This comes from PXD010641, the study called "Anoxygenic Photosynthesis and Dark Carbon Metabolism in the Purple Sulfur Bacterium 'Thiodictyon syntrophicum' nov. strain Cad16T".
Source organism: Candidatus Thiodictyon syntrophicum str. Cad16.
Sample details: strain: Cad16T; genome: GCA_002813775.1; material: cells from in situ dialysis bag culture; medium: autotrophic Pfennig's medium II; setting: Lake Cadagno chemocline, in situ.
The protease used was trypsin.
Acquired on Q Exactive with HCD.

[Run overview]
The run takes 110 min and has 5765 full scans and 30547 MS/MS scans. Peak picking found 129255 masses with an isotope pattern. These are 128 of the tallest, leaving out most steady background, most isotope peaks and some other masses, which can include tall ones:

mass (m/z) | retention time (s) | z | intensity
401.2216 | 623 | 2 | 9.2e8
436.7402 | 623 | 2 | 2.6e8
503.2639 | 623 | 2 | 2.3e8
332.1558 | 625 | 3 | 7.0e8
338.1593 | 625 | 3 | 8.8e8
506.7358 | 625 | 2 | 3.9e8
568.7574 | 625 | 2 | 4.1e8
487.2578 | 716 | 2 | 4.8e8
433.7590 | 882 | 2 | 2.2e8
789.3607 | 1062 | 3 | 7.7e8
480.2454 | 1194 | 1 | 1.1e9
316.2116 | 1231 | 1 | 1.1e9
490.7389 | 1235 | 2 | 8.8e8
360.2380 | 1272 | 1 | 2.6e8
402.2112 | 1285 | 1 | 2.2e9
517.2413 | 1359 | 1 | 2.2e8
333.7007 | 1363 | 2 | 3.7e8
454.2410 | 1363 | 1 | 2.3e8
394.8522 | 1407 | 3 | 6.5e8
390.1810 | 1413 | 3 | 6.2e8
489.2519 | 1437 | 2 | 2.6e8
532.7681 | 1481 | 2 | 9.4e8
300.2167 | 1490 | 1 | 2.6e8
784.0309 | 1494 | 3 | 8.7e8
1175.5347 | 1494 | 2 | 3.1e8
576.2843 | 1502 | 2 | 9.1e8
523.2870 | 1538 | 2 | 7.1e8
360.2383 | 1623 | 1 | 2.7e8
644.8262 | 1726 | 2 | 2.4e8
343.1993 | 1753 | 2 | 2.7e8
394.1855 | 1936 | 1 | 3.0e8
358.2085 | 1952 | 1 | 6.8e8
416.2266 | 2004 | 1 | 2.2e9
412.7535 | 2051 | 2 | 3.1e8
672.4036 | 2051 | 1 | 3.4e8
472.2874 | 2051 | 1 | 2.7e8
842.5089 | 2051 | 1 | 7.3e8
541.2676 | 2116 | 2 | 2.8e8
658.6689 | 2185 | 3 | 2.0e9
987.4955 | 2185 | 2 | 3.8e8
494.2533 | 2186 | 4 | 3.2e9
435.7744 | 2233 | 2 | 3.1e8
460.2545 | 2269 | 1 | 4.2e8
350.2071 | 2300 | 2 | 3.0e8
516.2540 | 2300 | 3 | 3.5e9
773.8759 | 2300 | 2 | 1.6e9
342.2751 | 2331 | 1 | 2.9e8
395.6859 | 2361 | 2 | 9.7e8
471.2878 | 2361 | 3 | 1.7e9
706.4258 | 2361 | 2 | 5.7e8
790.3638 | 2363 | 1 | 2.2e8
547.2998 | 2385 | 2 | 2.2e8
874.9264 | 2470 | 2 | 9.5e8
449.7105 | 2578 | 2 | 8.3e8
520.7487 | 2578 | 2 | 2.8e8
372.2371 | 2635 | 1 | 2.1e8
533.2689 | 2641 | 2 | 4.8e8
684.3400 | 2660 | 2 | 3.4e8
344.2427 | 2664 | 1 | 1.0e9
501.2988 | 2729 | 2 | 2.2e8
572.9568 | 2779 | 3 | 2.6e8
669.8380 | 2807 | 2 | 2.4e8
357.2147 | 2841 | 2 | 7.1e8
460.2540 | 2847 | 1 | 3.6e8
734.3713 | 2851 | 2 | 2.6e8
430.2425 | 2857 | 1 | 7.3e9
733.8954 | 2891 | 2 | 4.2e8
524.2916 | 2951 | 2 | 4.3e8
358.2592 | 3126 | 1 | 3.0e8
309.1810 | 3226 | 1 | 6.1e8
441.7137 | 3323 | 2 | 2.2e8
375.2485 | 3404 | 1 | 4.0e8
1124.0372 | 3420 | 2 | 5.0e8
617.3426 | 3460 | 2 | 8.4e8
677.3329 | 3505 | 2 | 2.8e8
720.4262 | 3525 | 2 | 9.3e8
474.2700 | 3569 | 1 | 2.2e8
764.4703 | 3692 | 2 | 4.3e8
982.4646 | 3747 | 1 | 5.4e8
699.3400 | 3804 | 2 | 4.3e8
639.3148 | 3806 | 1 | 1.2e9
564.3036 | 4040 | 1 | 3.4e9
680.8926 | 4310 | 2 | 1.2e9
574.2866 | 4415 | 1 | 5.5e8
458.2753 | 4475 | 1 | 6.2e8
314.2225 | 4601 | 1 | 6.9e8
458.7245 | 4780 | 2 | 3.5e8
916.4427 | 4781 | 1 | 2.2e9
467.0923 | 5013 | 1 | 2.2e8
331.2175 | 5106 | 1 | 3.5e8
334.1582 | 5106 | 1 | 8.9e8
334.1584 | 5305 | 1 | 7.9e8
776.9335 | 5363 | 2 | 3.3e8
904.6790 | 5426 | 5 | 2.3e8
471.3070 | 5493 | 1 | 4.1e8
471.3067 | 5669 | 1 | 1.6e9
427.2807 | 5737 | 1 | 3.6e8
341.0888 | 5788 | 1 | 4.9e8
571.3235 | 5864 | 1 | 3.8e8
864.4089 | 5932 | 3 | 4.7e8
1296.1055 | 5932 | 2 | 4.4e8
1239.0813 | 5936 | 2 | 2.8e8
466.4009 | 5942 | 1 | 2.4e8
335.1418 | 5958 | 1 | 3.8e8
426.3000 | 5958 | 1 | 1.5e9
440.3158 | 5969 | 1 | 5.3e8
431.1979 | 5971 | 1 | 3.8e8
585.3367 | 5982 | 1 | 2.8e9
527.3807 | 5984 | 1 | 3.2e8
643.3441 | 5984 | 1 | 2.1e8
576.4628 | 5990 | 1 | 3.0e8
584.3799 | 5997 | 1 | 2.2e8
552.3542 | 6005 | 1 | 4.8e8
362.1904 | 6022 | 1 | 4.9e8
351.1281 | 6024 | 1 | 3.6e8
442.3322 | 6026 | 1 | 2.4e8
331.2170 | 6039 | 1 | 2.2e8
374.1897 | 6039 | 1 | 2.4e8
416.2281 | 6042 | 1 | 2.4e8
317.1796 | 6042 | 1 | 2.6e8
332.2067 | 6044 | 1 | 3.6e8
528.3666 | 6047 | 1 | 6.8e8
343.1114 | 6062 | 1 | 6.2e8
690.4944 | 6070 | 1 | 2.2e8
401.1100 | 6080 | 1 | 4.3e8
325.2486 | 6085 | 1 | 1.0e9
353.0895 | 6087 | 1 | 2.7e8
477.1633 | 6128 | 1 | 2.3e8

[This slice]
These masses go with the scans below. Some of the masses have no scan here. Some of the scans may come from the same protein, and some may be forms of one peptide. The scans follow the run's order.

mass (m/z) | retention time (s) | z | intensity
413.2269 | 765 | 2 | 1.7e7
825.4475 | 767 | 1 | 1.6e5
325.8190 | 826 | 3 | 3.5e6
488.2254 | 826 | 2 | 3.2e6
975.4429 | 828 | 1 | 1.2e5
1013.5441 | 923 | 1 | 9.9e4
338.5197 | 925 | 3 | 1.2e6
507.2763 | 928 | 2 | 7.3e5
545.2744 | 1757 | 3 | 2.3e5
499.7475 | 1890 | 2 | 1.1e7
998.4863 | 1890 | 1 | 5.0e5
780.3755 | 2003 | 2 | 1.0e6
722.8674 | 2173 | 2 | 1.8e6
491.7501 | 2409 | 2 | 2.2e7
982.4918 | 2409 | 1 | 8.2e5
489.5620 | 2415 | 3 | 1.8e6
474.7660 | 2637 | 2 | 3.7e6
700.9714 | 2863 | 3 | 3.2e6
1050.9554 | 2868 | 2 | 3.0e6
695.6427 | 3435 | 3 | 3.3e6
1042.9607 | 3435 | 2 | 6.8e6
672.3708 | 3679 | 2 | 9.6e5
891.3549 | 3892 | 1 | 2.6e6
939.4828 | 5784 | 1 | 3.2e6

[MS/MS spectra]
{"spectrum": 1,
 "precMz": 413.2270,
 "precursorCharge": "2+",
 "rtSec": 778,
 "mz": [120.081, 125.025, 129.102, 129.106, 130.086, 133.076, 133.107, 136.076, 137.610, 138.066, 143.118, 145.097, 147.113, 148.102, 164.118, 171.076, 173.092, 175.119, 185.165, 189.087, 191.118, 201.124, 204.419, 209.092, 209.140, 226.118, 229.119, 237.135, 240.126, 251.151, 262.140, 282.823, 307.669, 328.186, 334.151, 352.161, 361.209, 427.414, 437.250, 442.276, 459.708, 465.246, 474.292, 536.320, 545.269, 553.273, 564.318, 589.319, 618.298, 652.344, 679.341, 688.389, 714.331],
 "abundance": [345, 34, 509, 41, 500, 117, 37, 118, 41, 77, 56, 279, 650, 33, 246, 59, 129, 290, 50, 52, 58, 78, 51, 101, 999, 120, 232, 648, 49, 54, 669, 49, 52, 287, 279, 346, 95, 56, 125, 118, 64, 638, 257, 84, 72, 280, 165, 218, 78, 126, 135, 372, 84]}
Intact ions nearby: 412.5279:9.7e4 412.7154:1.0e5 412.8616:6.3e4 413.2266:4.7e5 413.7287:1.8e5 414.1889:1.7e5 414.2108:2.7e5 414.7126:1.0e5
Fragment matches: y1 +K 147.113; y2 +D 262.140; y3 +V 361.209; y4 +L 474.292; y5 +D 589.319; y6 +V 688.389; b2 +HV 237.135; b3 +D 352.161; b4 +L 465.246; b5 +V 564.318; b6 +D 679.341; y1-H2O 129.102; y1-NH3 130.086; b3-H2O 334.151; a2 209.140; a4 437.250; a5 536.320; int. DL-CO 201.124; int. DL 229.119; int. VDL 328.186
Candidate sequences:
1. HVDLVDK: 0.99

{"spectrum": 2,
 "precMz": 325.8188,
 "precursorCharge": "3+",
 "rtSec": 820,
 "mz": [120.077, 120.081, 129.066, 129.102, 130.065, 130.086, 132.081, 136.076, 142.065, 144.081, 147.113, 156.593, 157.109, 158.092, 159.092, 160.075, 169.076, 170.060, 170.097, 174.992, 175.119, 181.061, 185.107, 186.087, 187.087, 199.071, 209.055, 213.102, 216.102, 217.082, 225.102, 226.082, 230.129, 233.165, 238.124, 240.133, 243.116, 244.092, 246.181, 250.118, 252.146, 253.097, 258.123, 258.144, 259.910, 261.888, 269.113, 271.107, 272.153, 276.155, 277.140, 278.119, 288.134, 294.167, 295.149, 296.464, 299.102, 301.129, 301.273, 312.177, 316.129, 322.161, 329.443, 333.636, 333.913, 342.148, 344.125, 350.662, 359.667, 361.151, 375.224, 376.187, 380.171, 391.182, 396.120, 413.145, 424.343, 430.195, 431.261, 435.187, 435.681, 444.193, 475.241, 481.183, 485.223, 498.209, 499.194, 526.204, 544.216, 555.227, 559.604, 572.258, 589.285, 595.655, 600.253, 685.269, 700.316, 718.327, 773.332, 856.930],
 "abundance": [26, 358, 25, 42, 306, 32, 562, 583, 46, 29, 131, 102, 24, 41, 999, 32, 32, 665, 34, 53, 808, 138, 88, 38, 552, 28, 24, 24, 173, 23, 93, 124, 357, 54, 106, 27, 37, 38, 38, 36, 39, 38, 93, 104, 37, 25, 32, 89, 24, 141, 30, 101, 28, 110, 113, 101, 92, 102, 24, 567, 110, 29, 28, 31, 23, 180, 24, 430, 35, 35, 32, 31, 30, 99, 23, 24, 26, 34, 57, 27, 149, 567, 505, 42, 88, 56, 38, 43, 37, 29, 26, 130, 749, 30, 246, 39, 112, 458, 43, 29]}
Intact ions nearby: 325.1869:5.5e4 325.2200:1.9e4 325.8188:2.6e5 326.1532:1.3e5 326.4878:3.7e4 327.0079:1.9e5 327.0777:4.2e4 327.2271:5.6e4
Fragment matches: y1 +R 175.119; y2 +H 312.177; y2^2 156.593; y3 +Y 475.241; y3^2 238.124; y4 +N 589.285; y4^2 295.149; y5 +E 718.327; y5^2 359.667; b2 +AW 258.123; y1-H2O 157.109; y1-NH3 158.092; y2-H2O 294.167; y4-NH3 572.258; y5-H2O 700.316; y5-H2O^2 350.662; y6-NH3^2 444.193; a2 230.129; int. EN-H2O 226.082; int. EN 244.092; int. WE-CO 288.134; int. YH 301.129; int. WE 316.129; int. ENYH 544.216; imm Y 136.076; imm W 159.092
Candidate sequences:
1. AWENYHR: 0.99

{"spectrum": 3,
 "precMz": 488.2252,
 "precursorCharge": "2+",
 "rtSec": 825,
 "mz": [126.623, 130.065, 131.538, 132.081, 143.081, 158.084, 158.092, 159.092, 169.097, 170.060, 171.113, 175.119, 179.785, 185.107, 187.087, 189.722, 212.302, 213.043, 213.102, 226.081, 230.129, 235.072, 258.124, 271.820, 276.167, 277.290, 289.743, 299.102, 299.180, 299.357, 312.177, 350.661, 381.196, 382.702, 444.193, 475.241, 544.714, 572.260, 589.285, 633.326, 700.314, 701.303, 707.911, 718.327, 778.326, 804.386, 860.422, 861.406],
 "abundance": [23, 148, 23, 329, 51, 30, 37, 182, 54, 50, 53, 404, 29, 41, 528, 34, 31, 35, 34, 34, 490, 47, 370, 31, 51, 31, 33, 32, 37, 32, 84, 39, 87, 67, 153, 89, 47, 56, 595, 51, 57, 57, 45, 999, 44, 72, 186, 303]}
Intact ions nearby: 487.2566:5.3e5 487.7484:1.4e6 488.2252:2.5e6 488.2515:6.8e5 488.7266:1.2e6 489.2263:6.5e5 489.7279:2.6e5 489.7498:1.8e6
The same neutral mass as scan 2, in a different charge state and at about the same time. The peaks in common include scan 2's b2, y1, y2, y3, y4 and y5.
Fragment matches: y1 +R 175.119; y2 +H 312.177; y3 +Y 475.241; y4 +N 589.285; y5 +E 718.327; b2 +AW 258.124; y1-NH3 158.092; y4-NH3 572.260; y5-H2O 700.314; y5-NH3 701.303; y5-H2O^2 350.661; y6-NH3^2 444.193; a2 230.129; imm W 159.092
Candidate sequences:
1. AWENYHR: 0.99

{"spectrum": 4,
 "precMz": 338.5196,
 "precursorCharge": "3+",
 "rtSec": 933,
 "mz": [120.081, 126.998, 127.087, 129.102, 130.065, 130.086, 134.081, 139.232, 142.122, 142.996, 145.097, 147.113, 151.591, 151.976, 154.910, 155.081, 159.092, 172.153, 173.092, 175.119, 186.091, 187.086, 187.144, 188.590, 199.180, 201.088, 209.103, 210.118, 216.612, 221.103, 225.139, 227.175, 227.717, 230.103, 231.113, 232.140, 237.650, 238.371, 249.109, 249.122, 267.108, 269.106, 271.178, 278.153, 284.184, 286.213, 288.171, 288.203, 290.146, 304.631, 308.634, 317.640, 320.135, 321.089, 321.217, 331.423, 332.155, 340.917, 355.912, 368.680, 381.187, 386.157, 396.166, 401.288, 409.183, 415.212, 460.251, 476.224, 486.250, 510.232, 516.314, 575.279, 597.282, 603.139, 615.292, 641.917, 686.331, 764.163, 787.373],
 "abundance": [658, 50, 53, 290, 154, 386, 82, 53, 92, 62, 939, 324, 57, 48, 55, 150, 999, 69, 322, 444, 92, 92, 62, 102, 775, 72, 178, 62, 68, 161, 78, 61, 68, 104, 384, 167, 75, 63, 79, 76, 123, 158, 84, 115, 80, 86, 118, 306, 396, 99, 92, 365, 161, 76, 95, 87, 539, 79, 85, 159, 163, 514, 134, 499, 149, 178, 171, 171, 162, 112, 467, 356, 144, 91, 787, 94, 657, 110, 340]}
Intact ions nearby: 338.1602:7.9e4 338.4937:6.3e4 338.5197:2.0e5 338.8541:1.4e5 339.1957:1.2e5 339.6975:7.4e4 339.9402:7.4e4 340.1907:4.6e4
Fragment matches: y1 +K 147.113; y2 +M 278.153; y3 +H 415.212; y4 +A 486.250; y5 +E 615.292; y6 +A 686.331; y7 +T 787.373; b2 +II 227.175; y1-H2O 129.102; y1-NH3 130.086; y5-H2O 597.282; a2 199.180; int. AEAH 409.183
Candidate sequences:
1. IITAEAHMK: 0.99

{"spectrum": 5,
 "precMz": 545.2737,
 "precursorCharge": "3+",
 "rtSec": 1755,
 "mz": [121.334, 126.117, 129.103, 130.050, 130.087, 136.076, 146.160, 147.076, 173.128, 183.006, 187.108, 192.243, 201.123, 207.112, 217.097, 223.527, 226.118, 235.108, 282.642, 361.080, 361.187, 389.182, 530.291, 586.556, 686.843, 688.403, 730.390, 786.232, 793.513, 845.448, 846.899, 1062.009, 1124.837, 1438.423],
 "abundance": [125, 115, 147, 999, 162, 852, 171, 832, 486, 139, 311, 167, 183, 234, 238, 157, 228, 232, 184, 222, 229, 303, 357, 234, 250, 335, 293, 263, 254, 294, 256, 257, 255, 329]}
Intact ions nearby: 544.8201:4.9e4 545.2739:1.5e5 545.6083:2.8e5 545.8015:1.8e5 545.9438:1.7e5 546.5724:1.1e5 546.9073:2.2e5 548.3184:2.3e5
Fragment matches: none
Candidate sequences: no peptide assigned

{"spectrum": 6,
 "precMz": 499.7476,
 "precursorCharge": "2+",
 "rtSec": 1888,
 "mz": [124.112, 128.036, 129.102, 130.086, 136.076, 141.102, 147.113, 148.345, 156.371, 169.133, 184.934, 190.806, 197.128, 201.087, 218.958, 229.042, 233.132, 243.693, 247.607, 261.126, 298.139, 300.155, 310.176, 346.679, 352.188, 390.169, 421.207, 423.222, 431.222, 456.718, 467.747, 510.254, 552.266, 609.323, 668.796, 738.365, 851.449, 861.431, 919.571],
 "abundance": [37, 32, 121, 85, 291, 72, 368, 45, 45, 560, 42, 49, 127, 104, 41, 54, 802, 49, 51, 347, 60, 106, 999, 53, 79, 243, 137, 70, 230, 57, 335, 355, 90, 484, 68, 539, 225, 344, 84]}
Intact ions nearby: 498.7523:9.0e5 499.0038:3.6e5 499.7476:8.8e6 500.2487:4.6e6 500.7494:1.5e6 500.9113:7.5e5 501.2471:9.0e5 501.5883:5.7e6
Fragment matches: y1 +K 147.113; y2 +Y 310.176; y4 +AE 510.254; y5 +V 609.323; y6 +E 738.365; y7 +L 851.449; b2 +M[+15.9949]L 261.126; b3 +E 390.169; y1-H2O 129.102; y1-NH3 130.086; y3-H2O 421.207; b2-CH4SO 197.128; a2 233.132; precursor-CH4SO^2 467.747; int. AE 201.087; int. EVA 300.155; imm Y 136.076
Candidate sequences:
1. M[+15.9949]LEVAEYK: 0.99

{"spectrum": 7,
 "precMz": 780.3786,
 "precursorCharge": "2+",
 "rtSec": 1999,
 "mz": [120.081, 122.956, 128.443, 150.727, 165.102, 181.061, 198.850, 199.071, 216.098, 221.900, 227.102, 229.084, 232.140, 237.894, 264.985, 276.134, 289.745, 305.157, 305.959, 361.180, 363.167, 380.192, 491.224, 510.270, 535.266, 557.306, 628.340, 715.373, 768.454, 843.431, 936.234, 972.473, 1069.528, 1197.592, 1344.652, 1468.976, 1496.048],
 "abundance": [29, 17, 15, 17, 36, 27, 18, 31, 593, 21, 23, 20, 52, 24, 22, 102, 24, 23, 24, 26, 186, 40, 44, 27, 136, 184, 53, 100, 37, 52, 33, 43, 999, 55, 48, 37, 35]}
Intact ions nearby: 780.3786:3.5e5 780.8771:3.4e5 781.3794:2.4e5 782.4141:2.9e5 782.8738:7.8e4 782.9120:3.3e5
Fragment matches: y2 +GR 232.140; y3 +E 361.180; y5 +PV 557.306; y6 +A 628.340; y7 +S 715.373; y8 +Q 843.431; y9 +E 972.473; y10 +P 1069.528; y10^2 535.266; y11 +Q 1197.592; y12 +F 1344.652; b2 +SQ 216.098; b3 +F 363.167; b4 +Q 491.224; b2-NH3 199.071; int. PE 227.102; int. QF 276.134; imm F 120.081
Candidate sequences:
1. SQFQPEQSAPVEGR: 0.99

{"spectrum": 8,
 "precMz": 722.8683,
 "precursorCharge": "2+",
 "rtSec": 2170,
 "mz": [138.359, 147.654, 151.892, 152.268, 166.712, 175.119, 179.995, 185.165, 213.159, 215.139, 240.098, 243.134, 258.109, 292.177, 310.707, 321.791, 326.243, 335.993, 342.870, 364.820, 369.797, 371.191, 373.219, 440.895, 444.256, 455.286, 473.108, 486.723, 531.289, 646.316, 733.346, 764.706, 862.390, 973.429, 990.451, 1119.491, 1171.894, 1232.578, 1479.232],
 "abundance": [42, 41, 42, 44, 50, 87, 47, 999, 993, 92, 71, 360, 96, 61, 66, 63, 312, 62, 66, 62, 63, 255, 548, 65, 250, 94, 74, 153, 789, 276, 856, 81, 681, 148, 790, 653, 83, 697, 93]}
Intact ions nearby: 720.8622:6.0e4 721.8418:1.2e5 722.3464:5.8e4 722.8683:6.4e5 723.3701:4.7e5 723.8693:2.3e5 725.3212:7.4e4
Fragment matches: y1 +R 175.119; y3 +PT 373.219; y4 +A 444.256; y5 +S 531.289; y6 +D 646.316; y7 +S 733.346; y8 +E 862.390; y9 +Q 990.451; y10 +E 1119.491; y11 +L 1232.578; b2 +LV 213.159; b3 +L 326.243; b4 +E 455.286; y9-NH3 973.429; y9-H2O^2 486.723; a2 185.165; int. LE-CO 215.139; int. EQ-H2O 240.098; int. LE 243.134; int. EQ 258.109; int. LEQ 371.191
Candidate sequences:
1. LVLEQESDSAPTR: 0.99

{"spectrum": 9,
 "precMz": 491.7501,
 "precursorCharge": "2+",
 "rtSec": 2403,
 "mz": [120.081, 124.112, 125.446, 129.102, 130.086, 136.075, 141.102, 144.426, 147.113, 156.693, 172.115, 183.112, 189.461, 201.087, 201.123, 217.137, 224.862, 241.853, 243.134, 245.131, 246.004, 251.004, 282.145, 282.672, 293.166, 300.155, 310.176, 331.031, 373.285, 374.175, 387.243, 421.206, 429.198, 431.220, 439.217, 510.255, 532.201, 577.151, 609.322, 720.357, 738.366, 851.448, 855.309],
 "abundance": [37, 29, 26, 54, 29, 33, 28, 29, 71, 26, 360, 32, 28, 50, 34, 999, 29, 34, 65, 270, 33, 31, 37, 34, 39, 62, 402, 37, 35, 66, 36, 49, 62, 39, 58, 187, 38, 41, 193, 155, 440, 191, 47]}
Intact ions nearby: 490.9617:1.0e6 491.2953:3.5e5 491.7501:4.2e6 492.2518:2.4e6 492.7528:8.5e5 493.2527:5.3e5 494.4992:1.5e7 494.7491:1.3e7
Relative to scan 6, this peptide measures about 16.00 Da lighter. The peaks in common include scan 6's y1, y2, y4, y5, y6 and y7. Shifted by that mass: that scan's b2 to 245.131, b3 to 374.175.
Fragment matches: y1 +K 147.113; y2 +Y 310.176; y3 +E 439.217; y4 +A 510.255; y5 +V 609.322; y6 +E 738.366; y7 +L 851.448; b2 +ML 245.131; b3 +E 374.175; y1-H2O 129.102; y1-NH3 130.086; y3-H2O 421.206; y6-H2O 720.357; a2 217.137; int. AE 201.087; int. LE 243.134; int. EVA-H2O 282.145; int. EVA 300.155; int. EVAE 429.198; imm Y 136.075
Candidate sequences:
1. MLEVAEYK: 0.99

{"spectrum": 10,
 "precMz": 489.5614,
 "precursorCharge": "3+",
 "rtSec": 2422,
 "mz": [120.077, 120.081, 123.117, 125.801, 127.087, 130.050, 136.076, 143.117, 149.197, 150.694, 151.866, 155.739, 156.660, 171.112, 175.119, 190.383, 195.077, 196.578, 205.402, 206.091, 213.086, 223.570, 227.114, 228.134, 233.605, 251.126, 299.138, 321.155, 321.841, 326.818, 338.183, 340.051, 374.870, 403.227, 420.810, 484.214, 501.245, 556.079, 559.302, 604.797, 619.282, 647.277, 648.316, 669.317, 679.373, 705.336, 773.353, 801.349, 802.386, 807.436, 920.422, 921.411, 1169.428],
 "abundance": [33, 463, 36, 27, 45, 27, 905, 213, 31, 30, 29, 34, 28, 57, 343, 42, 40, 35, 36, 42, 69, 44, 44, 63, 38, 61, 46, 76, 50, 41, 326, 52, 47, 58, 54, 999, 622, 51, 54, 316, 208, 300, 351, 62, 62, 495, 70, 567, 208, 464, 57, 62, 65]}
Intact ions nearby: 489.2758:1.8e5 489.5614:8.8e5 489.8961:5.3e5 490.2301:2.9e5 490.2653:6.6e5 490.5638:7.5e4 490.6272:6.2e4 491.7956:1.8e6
Fragment matches: y1 +R 175.119; y2 +Y 338.183; y3 +Y 501.245; y3^2 251.126; y4 +F 648.316; y5 +G 705.336; y6 +P 802.386; y9^2 +SRY 604.797; y10^2 +E 669.317; y2-NH3 321.155; b4-H2O 484.214; b5-H2O 647.277; b7-H2O 801.349; imm F 120.081; imm Y 136.076
Candidate sequences:
1. EESRYPGFYYR: 0.99

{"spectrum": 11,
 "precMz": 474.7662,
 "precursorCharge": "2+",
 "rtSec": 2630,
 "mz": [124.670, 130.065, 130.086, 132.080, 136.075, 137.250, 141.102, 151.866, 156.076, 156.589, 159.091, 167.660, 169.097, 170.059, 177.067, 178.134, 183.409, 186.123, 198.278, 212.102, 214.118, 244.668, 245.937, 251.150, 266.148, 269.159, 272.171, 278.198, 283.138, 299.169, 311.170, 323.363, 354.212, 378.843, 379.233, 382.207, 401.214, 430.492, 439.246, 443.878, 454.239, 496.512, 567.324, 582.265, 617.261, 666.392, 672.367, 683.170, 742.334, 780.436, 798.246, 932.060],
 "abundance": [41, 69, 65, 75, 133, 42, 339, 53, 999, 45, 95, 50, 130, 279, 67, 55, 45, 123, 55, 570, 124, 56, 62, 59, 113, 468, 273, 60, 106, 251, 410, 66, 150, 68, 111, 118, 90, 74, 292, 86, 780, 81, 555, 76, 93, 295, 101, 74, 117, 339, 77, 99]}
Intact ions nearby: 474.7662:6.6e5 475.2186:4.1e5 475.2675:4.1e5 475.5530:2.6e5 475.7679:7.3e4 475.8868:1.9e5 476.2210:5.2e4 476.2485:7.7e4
Fragment matches: none
Candidate sequences: no confident match

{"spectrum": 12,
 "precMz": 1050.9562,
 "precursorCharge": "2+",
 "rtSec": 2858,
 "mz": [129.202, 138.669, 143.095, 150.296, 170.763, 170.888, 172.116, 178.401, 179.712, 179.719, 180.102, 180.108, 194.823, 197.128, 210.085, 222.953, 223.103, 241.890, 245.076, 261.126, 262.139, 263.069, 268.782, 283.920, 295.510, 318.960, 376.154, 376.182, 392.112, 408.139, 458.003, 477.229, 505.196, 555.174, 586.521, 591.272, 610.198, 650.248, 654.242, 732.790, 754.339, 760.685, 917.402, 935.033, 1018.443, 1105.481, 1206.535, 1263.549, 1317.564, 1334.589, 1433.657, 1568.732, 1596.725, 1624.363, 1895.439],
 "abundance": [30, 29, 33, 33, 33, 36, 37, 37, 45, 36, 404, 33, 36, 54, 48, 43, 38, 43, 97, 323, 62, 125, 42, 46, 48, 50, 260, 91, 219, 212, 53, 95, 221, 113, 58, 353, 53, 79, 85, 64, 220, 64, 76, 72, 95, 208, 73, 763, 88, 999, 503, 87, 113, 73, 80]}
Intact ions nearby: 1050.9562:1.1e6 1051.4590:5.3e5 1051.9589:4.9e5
Fragment matches: y2 +DK 262.139; y3 +N 376.182; y4 +T 477.229; y5 +N 591.272; y6 +Y 754.339; y7 +Y 917.402; y8 +T 1018.443; y9 +S 1105.481; y10 +T 1206.535; y11 +G 1263.549; y12 +A 1334.589; y13 +V 1433.657; y14 +Y 1596.725; b2 +IM[+15.9949] 261.126; b3 +D 376.154; b4 +E 505.196; y12-NH3 1317.564; b2-CH4SO 197.128; b5-H2O 650.248; int. DE 245.076; int. M[+15.9949]D 263.069; int. M[+15.9949]DE 392.112; int. DEY 408.139; int. M[+15.9949]DEY 555.174
Candidate sequences:
1. IM[+15.9949]DEYVAGTSTYYNTNDK: 0.99

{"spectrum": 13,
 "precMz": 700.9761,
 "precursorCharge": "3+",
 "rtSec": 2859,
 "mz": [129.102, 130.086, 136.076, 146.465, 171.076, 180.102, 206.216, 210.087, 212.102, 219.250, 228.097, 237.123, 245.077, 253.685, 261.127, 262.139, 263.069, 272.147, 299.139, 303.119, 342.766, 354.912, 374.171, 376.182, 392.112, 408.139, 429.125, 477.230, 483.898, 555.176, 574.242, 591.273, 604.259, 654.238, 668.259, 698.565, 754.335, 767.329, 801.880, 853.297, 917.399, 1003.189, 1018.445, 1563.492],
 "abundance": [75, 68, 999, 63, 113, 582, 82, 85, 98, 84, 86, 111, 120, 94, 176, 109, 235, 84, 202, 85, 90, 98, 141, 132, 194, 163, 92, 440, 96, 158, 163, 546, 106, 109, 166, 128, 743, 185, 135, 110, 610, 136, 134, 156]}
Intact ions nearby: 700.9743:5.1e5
Same neutral mass as scan 12, at another charge and at about the same time. Recurring here: scan 12's b2, y2, y3, y4, y5, y6, y7 and y8.
Fragment matches: y2 +DK 262.139; y3 +N 376.182; y4 +T 477.230; y5 +N 591.273; y6 +Y 754.335; y7 +Y 917.399; y8 +T 1018.445; b2 +IM[+15.9949] 261.127; b5 +DEY 668.259; b6 +V 767.329; y1-H2O 129.102; y1-NH3 130.086; y5-NH3 574.242; b5-CH4SO 604.259; int. DE 245.077; int. M[+15.9949]D 263.069; int. M[+15.9949]DE 392.112; int. DEY 408.139; int. M[+15.9949]DEY 555.176; imm Y 136.076
Candidate sequences:
1. IM[+15.9949]DEYVAGTSTYYNTNDK: 0.99

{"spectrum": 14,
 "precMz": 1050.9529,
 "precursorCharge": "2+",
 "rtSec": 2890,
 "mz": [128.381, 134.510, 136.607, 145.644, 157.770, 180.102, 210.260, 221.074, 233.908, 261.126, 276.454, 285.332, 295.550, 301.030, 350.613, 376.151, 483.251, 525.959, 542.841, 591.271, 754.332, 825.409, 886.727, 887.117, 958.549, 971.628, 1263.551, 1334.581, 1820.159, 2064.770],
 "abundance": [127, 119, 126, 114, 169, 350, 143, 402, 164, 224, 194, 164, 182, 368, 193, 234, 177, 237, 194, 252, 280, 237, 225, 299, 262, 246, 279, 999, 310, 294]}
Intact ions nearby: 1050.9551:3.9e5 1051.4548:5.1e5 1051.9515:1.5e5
Same precursor as scan 12. Shared peaks include that scan's b2, b3, y5, y6, y11 and y12.
Fragment matches: y5 591.271; y6 +Y 754.332; y11 1263.551; y12 +A 1334.581; b2 +IM[+15.9949] 261.126; b3 +D 376.151
Candidate sequences:
1. IM[+15.9949]DEYVAGTSTYYNTNDK: 0.90

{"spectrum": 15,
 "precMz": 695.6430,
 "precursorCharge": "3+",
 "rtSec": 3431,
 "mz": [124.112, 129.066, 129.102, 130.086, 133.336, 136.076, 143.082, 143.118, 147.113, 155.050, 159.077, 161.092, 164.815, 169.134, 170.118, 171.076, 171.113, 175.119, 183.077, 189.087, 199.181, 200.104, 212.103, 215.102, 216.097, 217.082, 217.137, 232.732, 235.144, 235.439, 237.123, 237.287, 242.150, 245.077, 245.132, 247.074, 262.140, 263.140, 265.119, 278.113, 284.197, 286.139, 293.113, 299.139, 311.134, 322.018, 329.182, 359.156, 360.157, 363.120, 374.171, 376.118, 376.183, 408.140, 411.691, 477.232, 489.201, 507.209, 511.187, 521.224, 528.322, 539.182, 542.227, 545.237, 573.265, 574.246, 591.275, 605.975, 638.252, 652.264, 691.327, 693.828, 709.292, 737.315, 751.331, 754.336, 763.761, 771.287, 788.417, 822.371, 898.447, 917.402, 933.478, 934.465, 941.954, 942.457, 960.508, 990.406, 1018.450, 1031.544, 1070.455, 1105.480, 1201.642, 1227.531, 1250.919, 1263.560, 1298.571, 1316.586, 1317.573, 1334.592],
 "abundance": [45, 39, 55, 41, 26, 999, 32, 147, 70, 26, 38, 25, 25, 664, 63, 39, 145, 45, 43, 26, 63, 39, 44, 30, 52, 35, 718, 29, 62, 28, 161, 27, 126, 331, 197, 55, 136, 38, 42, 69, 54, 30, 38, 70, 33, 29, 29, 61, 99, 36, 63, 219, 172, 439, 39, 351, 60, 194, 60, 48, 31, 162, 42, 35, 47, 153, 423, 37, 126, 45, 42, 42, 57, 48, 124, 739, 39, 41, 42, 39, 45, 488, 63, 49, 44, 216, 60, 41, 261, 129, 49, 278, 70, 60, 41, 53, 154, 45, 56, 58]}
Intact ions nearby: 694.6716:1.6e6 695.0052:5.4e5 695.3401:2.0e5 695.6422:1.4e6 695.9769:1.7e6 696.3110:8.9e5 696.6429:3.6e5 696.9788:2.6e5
Compared with scan 14, this peptide measures about 15.98 Da lighter. Shared peaks include that scan's y5, y6, y11 and y12.
Fragment matches: y1 +K 147.113; y2 +D 262.140; y3 +N 376.183; y4 +T 477.232; y5 +N 591.275; y6 +Y 754.336; y7 +Y 917.402; y8 +T 1018.450; y9 +S 1105.480; y11 +GT 1263.560; y12 +A 1334.592; b2 +IM 245.132; b3 +D 360.157; b4 +E 489.201; b5 +Y 652.264; b6 +V 751.331; b7 +A 822.371; y1-H2O 129.102; y1-NH3 130.086; y3-NH3 359.156; y5-H2O 573.265; y5-NH3 574.246; y6-NH3 737.315; y12-H2O 1316.586; y12-NH3 1317.573; a2 217.137; int. AG 129.066; int. VA-CO 143.118; int. GT 159.077; int. TS-CO 161.092; int. TS-H2O 171.076; int. VA 171.113; int. TS 189.087; int. NT 216.097; int. DE-CO 217.082; int. YV-CO 235.144; int. TY-CO 237.123; int. DE 245.077; int. MD 247.074; int. YV 263.140; int. TY 265.119; int. YN 278.113; int. EY 293.113; int. VAGT 329.182; int. MDE 376.118; int. DEY 408.140; int. DEYV 507.209; int. MDEY 539.182; int. TYYN 542.227; imm Y 136.076
Candidate sequences:
1. IMDEYVAGTSTYYNTNDK: 0.99

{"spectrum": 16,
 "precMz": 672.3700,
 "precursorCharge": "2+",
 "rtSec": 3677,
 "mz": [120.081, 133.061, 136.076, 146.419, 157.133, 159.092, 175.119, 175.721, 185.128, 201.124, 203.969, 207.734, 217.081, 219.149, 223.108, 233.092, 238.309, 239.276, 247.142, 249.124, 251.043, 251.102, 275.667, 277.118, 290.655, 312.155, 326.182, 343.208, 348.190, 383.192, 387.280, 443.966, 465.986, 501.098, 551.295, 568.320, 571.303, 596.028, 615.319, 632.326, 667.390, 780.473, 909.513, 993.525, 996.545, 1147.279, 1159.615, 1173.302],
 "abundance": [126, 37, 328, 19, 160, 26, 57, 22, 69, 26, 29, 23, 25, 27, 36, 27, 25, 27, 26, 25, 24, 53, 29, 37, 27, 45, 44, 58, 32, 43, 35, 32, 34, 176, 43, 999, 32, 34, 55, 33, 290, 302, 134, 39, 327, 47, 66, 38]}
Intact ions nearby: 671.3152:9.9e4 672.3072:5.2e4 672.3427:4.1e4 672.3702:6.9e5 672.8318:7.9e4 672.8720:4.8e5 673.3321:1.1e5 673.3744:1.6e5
Fragment matches: y1 +R 175.119; y3 +PA 343.208; y5 +PQ 568.320; y6 +V 667.390; y7 +L 780.473; y8 +E 909.513; y9 +S 996.545; y10 +Y 1159.615; b2 +AL 185.128; b3 +Y 348.190; y3-NH3 326.182; y5-NH3 551.295; y10-H2O^2 571.303; a2 157.133; int. SE 217.081; int. YS-CO 223.108; int. YS-H2O 233.092; int. YS 251.102; imm Y 136.076
Candidate sequences:
1. ALYSELVPQPAR: 0.99

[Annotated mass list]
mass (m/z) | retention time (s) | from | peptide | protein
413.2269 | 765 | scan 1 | HVDLVDK | Adenylyl-sulfate reductase subunit alpha (A0A2K8UBE1)
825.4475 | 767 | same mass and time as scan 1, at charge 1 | HVDLVDK | Adenylyl-sulfate reductase subunit alpha (A0A2K8UBE1)
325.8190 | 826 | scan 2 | AWENYHR | Adenylyl-sulfate reductase subunit alpha (A0A2K8UBE1)
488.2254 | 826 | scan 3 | AWENYHR | Adenylyl-sulfate reductase subunit alpha (A0A2K8UBE1)
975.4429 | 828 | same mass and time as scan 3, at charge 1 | AWENYHR | Adenylyl-sulfate reductase subunit alpha (A0A2K8UBE1)
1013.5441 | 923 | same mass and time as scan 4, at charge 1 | IITAEAHMK | Adenylyl-sulfate reductase subunit alpha (A0A2K8UBE1)
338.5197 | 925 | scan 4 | IITAEAHMK | Adenylyl-sulfate reductase subunit alpha (A0A2K8UBE1)
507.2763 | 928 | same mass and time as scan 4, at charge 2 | IITAEAHMK | Adenylyl-sulfate reductase subunit alpha (A0A2K8UBE1)
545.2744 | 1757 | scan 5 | not assigned | -
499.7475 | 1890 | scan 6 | M[+15.9949]LEVAEYK | Adenylyl-sulfate reductase subunit alpha (A0A2K8UBE1)
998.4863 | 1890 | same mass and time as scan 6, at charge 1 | M[+15.9949]LEVAEYK | Adenylyl-sulfate reductase subunit alpha (A0A2K8UBE1)
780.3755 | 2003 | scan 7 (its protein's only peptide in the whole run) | SQFQPEQSAPVEGR | apaG (rests on one peptide)
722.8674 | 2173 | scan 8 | LVLEQESDSAPTR | Heme oxygenase (A0A2K8U4W7)
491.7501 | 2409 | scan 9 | MLEVAEYK | Adenylyl-sulfate reductase subunit alpha (A0A2K8UBE1)
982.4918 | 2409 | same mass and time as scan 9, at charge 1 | MLEVAEYK | Adenylyl-sulfate reductase subunit alpha (A0A2K8UBE1)
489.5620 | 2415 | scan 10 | EESRYPGFYYR | Adenylyl-sulfate reductase subunit alpha (A0A2K8UBE1)
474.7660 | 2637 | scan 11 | not assigned | -
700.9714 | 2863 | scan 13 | IM[+15.9949]DEYVAGTSTYYNTNDK | Adenylyl-sulfate reductase subunit alpha (A0A2K8UBE1)
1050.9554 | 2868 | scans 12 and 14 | IM[+15.9949]DEYVAGTSTYYNTNDK | Adenylyl-sulfate reductase subunit alpha (A0A2K8UBE1)
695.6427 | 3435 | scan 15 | IMDEYVAGTSTYYNTNDK | Adenylyl-sulfate reductase subunit alpha (A0A2K8UBE1)
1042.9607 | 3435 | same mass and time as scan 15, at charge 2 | IMDEYVAGTSTYYNTNDK | Adenylyl-sulfate reductase subunit alpha (A0A2K8UBE1)
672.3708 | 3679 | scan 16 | ALYSELVPQPAR | Heme oxygenase (A0A2K8U4W7)
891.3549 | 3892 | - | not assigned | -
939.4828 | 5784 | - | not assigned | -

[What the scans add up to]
- Scans 1, 2, 3, 4, 6, 9, 10, 12, 13, 14 and 15: 6 peptides of Adenylyl-sulfate reductase subunit alpha (THSYN_16400, A0A2K8UBE1, Candidatus Thiodictyon). These scans cover residues 553-578, 600-615, 621-631 and 664-670 of its 679 residues.
- Scans 8 and 16: 2 peptides of Heme oxygenase (THSYN_06460, A0A2K8U4W7, Candidatus Thiodictyon). These scans cover residues 78-90 and 132-143 of its 259 residues.